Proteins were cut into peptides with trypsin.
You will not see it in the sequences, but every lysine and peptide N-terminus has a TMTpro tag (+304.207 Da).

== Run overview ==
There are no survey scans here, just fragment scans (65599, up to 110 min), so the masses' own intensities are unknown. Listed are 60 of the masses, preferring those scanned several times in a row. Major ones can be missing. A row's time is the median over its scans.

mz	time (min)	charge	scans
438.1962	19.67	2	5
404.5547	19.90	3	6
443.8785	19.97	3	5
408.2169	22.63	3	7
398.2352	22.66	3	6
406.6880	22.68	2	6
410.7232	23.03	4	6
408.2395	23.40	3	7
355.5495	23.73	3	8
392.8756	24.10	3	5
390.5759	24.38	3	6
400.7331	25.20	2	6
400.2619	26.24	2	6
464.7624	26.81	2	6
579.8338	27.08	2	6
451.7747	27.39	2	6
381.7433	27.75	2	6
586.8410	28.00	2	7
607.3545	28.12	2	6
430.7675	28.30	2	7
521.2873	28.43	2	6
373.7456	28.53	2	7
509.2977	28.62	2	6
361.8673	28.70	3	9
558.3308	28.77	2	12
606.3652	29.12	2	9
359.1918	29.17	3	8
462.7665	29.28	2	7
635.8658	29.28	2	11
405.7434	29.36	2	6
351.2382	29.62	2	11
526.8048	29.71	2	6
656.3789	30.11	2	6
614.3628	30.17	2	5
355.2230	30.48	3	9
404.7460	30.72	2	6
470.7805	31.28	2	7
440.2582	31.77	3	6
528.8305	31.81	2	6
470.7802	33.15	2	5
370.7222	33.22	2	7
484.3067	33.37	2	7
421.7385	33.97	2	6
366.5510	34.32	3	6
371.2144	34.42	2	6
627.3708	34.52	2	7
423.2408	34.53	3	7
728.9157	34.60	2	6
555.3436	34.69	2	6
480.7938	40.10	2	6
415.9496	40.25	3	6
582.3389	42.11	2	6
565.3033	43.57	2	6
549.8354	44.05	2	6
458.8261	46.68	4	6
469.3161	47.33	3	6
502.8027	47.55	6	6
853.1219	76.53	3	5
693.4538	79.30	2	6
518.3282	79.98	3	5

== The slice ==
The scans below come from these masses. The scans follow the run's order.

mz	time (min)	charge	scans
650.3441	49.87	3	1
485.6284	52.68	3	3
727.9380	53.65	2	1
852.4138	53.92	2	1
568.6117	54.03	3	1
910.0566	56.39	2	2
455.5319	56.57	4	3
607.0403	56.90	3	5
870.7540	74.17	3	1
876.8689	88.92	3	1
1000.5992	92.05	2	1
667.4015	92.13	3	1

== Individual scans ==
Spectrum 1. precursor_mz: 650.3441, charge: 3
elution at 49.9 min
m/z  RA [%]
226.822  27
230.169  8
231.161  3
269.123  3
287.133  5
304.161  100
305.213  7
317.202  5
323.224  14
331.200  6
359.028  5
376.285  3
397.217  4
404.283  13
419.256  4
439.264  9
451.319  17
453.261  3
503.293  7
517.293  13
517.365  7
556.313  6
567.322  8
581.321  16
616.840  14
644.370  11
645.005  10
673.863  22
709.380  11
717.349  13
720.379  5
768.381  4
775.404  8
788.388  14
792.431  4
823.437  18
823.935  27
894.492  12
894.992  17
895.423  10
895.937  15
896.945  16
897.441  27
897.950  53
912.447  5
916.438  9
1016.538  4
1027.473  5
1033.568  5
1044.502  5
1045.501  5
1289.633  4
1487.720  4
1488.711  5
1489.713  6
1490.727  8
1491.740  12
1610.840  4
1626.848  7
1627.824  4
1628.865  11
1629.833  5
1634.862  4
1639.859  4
Interpreted peaks: y2 +ER 304.161; y6 717.349; y7 +A 788.388; y8 +Q 916.438; y9 +Q 1044.502; y13 1488.711; b1 2+ +R 231.161; b3 2+ +AE 331.200; b4 +M 792.431; b5 2+ +L 453.261; b6 +Q 1033.568; b6 2+ 517.293; b7 2+ +Q 581.321; b8 2+ +A 616.840; b9 2+ +N 673.863; b10 2+ +A 709.380; b12 2+ +LD 823.437; y2-NH3 287.133; y9-NH3 1027.473; b3-NH3 644.370; b4-NH3 775.404; b6-NH3 1016.538; tag ion 305.213; b12 2+ isotope 823.935; y9 isotope 1045.501; y13 isotope 1489.713; y13 2nd isotope 1490.727; y13 3rd isotope 1491.740
Leading candidate: RAEMLQQANALDER
Assignment confidence: 0.99

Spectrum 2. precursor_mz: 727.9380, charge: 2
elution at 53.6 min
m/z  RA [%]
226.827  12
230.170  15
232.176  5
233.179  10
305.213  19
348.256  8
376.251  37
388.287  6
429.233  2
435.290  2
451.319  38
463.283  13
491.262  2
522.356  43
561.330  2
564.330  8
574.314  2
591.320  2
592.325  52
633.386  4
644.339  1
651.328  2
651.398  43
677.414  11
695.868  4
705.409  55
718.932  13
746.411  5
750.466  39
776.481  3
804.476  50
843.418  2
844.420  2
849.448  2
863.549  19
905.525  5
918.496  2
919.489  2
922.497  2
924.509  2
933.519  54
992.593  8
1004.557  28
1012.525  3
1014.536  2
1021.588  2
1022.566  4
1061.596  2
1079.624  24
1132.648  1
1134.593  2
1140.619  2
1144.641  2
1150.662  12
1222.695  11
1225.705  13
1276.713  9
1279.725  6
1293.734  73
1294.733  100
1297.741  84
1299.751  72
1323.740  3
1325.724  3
Interpreted peaks: y1 +K 451.319; y2 +A 522.356; y3 +E 651.398; y4 +V 750.466; y5 +I 863.549; y6 +E 992.593; y7 +S 1079.624; b1 +A 376.251; b2 +S 463.283; b3 +E 592.325; b4 +I 705.409; b5 +V 804.476; b6 +E 933.519; b7 +A 1004.557; y3-H2O 633.386; b3-H2O 574.314; a1 348.256; a2 435.290; a3 564.330; a4 677.414; a5 776.481; a6 905.525; p-H2O 2+ 718.932; int SEIV 429.233; tag ion 305.213
Leading candidate: ASEIVEAK
Assignment confidence: 0.99

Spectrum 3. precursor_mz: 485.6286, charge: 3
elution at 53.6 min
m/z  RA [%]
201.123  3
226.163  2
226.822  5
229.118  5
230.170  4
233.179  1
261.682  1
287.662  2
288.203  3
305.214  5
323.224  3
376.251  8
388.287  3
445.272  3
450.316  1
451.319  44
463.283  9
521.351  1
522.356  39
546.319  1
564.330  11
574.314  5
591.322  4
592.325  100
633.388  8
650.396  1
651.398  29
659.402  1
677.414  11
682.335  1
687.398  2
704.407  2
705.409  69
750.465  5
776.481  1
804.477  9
The same neutral mass as scan 2, in a different charge state and at about the same time. The peaks in common include scan 2's b2, b3, b4, b5, y1, y2, y3 and y4.
Interpreted peaks: y1 +K 451.319; y1 2+ 226.163; y2 +A 522.356; y2 2+ 261.682; y3 +E 651.398; y4 +V 750.465; b1 +A 376.251; b2 +S 463.283; b3 +E 592.325; b4 +I 705.409; b5 +V 804.477; y3-H2O 633.388; b2-H2O 445.272; b3-H2O 574.314; b4-H2O 687.398; a3 564.330; a4 677.414; a5 776.481; int VE-CO 201.123; int VE 229.118; tag ion 305.214
Leading candidate: ASEIVEAK
Assignment confidence: 0.99

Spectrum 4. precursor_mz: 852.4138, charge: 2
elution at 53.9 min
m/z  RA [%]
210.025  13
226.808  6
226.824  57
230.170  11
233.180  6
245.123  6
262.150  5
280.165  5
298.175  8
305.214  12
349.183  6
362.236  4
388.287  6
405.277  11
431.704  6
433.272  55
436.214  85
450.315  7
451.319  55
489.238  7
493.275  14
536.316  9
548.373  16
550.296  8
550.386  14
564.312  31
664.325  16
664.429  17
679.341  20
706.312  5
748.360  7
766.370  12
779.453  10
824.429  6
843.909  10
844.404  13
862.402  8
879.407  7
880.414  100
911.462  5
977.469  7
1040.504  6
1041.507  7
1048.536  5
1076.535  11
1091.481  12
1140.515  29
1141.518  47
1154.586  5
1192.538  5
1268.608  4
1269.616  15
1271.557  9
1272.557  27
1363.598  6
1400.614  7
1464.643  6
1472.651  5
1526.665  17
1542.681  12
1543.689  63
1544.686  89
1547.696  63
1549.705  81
Interpreted peaks: y2 +SR 262.150; y3 +S 349.183; y4 +S 436.214; y6 +LD 664.325; y10 1140.515; y11 +M 1271.557; b1 +Q 433.272; b2 +M 564.312; b4 +PY 824.429; b5 +S 911.462; b6 +E 1040.504; b8 +LD 1268.608; y2-NH3 245.123; a1 405.277; a2 536.316; p-NH3 2+ 843.909; tag ion 305.214; p-NH3 2+ isotope 844.404; b6 isotope 1041.507
Leading candidate: QMPYSELDSSSR
Assignment confidence: 0.99

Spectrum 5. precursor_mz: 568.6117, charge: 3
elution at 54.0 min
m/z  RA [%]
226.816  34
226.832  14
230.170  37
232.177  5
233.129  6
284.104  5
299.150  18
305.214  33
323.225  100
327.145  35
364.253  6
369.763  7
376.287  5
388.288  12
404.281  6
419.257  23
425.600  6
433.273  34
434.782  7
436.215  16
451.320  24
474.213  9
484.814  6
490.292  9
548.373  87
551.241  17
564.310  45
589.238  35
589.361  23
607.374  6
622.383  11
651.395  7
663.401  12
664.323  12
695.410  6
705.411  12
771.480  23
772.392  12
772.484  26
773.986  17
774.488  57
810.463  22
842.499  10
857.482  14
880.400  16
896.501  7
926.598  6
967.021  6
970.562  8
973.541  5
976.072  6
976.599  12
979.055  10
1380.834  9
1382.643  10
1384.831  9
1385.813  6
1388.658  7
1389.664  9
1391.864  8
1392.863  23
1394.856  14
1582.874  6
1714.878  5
Same neutral mass as scan 4, in a different charge state and at about the same time. The peaks in common include scan 4's b1, b2, y4 and y6.
Interpreted peaks: y4 436.215; y5 +D 551.241; y6 +L 664.323; y8 +SE 880.400; b1 +Q 433.273; b2 +M 564.310; tag ion 305.214
Leading candidate: QMPYSELDSSSR
Assignment confidence: 0.90

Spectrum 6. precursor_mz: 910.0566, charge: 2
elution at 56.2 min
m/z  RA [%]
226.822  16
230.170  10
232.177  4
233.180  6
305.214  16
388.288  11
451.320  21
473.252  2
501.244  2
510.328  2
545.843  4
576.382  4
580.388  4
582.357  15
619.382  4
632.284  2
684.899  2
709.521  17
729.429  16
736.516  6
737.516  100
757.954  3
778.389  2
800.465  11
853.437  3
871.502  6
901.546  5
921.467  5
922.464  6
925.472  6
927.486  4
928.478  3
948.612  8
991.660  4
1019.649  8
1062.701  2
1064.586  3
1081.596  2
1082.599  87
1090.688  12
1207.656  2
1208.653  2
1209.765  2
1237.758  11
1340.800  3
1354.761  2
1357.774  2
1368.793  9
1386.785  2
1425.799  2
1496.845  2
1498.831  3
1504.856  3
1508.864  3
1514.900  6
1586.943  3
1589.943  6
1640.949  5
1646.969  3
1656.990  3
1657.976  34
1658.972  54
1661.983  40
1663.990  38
Interpreted peaks: y1 +K 451.320; y2 +M 582.357; y3 +F 729.429; y4 +A 800.465; y5 +A 871.502; y7 +PN 1082.599; b1 +K 737.516; b3 +PN 948.612; b4 +A 1019.649; b4 2+ 510.328; b5 +A 1090.688; b5 2+ 545.843; b6 +F 1237.758; b6 2+ 619.382; b7 +M 1368.793; b7 2+ 684.899; a1 709.521; a4 991.660; a6 1209.765; a7 1340.800; p-NH3 2+ 901.546; int PNAAF 501.244; int PNAAFM 632.284; tag ion 305.214
Leading candidate: KPNAAFMK
Assignment confidence: 0.99

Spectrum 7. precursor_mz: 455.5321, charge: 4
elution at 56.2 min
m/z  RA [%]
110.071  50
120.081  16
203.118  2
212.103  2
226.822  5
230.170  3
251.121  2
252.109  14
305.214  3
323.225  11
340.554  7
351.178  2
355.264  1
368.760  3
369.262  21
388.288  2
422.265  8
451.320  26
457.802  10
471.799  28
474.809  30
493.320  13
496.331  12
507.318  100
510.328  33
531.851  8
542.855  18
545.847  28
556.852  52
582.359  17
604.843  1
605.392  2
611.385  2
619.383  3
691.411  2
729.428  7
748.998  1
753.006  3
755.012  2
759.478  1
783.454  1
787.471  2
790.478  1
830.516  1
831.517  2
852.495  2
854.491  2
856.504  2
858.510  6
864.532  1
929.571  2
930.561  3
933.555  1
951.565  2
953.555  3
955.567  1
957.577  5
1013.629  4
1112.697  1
The same neutral mass as scan 6, at another charge and at about the same time. The peaks in common include that scan's b4 2+, b5 2+, b6 2+, y1, y2 and y3.
Interpreted peaks: y1 +K 451.320; y2 +M 582.359; y3 +F 729.428; b1 2+ +K 369.262; b3 2+ +PN 474.809; b4 2+ +A 510.328; b5 2+ +A 545.847; b6 2+ +F 619.383; imm(F) 120.081; tag ion 305.214
Leading candidate: KPNAAFMK
Assignment confidence: 0.99

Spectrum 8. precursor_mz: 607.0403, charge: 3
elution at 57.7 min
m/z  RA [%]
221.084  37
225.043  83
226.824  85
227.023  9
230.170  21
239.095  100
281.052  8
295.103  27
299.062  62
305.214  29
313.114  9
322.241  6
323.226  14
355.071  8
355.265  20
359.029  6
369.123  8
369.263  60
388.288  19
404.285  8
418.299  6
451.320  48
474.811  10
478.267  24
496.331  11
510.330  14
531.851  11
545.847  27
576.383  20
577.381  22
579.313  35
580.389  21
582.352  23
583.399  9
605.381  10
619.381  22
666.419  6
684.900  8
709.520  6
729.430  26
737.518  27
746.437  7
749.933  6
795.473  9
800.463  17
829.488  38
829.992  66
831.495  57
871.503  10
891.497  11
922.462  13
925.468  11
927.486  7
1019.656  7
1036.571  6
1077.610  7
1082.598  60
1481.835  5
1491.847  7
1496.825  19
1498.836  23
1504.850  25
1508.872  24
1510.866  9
Same neutral mass as scan 7, in a different charge state. Shared peaks include that scan's b1 2+, b3 2+, b4 2+, b5 2+, b6 2+, y1 and y3.
Interpreted peaks: y1 +K 451.320; y3 +FM 729.430; y4 +A 800.463; y5 +A 871.503; y7 +PN 1082.598; b1 +K 737.518; b1 2+ 369.263; b3 2+ +PN 474.811; b4 +A 1019.656; b4 2+ 510.330; b5 2+ +A 545.847; b6 2+ +F 619.381; b7 2+ +M 684.900; a1 709.520; tag ion 305.214
Leading candidate: KPNAAFMK
Assignment confidence: 0.99

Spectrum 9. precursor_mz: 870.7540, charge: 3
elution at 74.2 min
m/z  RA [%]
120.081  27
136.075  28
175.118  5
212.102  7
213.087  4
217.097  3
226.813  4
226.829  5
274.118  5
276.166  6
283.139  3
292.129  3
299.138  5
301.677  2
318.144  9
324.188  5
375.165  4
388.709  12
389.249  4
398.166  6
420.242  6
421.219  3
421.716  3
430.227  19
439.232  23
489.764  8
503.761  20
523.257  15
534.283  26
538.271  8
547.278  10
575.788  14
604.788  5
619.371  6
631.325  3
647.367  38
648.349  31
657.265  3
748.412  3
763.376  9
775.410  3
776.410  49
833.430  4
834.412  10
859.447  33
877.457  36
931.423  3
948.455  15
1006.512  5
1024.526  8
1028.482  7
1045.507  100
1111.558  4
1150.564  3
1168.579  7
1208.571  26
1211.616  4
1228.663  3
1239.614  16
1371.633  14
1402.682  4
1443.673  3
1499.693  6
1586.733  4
Interpreted peaks: y1 +R 175.118; y2 +T 276.166; y3 +I 389.249; y5 +QM 648.349; y6 +D 763.376; y7 +A 834.412; y8 +N 948.455; y9 +P 1045.507; y9 2+ 523.257; y10 +Y 1208.571; y10 2+ 604.788; y11 +Y 1371.633; y13 +GA 1499.693; y14 +S 1586.733; b1 +D 420.242; b2 +N 534.283; b3 +I 647.367; b4 +E 776.410; b5 +T 877.457; b6 +F 1024.526; b7 +S 1111.558; b8 +G 1168.579; b9 +A 1239.614; b10 +Y 1402.682; y5-NH3 631.325; y8-NH3 931.423; y9-NH3 1028.482; b5-H2O 859.447; b6-H2O 1006.512; b8-H2O 1150.564; a3 619.371; a4 748.412; a9 1211.616; int PN 212.102; int FSG-H2O 274.118; int PNA 283.139; int FSG 292.129; int YPN 375.165; int PNAD 398.166; int PNADQM 657.265; imm(F) 120.081; imm(Y) 136.075
Leading candidate: DNIETFSGAYYPNADQMITR
Assignment confidence: 0.99

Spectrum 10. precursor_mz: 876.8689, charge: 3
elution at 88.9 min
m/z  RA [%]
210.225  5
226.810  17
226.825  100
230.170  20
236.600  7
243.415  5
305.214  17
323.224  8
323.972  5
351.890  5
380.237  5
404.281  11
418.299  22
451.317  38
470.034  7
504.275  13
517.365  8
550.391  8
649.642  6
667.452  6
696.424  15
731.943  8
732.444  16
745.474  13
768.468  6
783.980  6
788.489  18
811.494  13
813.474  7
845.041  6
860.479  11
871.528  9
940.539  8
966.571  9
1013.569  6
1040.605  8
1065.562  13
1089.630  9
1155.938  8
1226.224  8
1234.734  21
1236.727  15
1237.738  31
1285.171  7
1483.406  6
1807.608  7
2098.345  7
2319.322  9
Interpreted peaks: y1 +K 451.317; y2 +V 550.391; y4 +NF 811.494; y5 +E 940.539; y8 +ALL 1237.738; b1 +L 418.299; b8 2+ 696.424; b9 2+ +A 731.943; b10 2+ +L 788.489; b11 2+ +L 845.041; b13 2+ +EN 966.571; b15 2+ +FV 1089.630; tag ion 305.214
Leading candidate: LAAGNLKDALLENFVK
Assignment confidence: 0.99

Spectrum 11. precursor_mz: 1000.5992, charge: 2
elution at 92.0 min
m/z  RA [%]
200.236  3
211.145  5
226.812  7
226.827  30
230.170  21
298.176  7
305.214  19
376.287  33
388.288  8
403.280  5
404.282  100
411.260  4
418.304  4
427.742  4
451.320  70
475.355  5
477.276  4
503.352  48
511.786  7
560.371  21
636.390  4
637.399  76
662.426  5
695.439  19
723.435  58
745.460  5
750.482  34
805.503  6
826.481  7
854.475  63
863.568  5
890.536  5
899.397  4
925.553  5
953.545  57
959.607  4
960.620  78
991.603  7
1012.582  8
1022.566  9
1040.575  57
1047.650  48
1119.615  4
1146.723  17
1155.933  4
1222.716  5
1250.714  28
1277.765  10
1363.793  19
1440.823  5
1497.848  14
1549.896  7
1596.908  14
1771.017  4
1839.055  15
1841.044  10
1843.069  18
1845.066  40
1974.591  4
Interpreted peaks: y1 +K 451.320; y2 +W 637.399; y3 +L 750.482; y4 +L 863.568; y5 +P 960.620; y6 +S 1047.650; y7 +V 1146.723; y8 +M 1277.765; y9 +Y 1440.823; y10 +G 1497.848; y11 +V 1596.908; b1 +V 404.282; b2 +V 503.352; b3 +G 560.371; b4 +Y 723.435; b5 +M 854.475; b6 +V 953.545; b7 +S 1040.575; b9 +PL 1250.714; b10 +L 1363.793; b7-H2O 1022.566; b8-H2O 1119.615; a1 376.287; a2 475.355; a4 695.439; a5 826.481; a6 925.553; a7 1012.582; a9 1222.716; int PL 211.145; int SPL 298.176; int SPLL 411.260; tag ion 305.214
Leading candidate: VVGYMVSPLLWK
Assignment confidence: 0.99

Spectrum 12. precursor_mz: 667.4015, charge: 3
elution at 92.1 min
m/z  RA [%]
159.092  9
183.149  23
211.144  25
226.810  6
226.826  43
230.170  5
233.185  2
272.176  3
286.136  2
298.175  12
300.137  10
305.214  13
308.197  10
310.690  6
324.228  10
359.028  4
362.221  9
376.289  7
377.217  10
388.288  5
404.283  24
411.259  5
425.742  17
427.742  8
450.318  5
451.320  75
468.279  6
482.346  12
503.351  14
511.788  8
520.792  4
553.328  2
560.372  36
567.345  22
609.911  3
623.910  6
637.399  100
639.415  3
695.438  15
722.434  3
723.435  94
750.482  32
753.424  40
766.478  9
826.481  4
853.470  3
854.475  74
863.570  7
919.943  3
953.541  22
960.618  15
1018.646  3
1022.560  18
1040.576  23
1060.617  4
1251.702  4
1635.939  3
Same neutral mass as scan 11, at another charge and at about the same time. Shared peaks include scan 11's b5, b6, b7, y1, y2, y3, y4 and y5.
Interpreted peaks: y1 +K 451.320; y2 +W 637.399; y3 +L 750.482; y4 +L 863.570; y5 +P 960.618; b1 +V 404.283; b2 +V 503.351; b3 +G 560.372; b4 +Y 723.435; b5 +M 854.475; b6 +V 953.541; b7 +S 1040.576; y2-NH3 2+ 310.690; b7-H2O 1022.560; a1 376.289; a4 695.438; a5 826.481; int PL-CO 183.149; int PL 211.144; int SPL 298.175; int PLL 324.228; int SPLL 411.259; imm(W) 159.092; tag ion 305.214
Leading candidate: VVGYMVSPLLWK
Assignment confidence: 0.99

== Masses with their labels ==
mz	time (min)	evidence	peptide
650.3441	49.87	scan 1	RAEMLQQANALDER
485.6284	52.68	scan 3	ASEIVEAK
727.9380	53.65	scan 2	ASEIVEAK
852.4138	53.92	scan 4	QMPYSELDSSSR
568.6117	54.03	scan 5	QMPYSELDSSSR
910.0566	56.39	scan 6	KPNAAFMK
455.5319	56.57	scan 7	KPNAAFMK
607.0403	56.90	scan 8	KPNAAFMK
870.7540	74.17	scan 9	DNIETFSGAYYPNADQMITR
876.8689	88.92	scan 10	LAAGNLKDALLENFVK
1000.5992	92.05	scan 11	VVGYMVSPLLWK
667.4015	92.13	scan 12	VVGYMVSPLLWK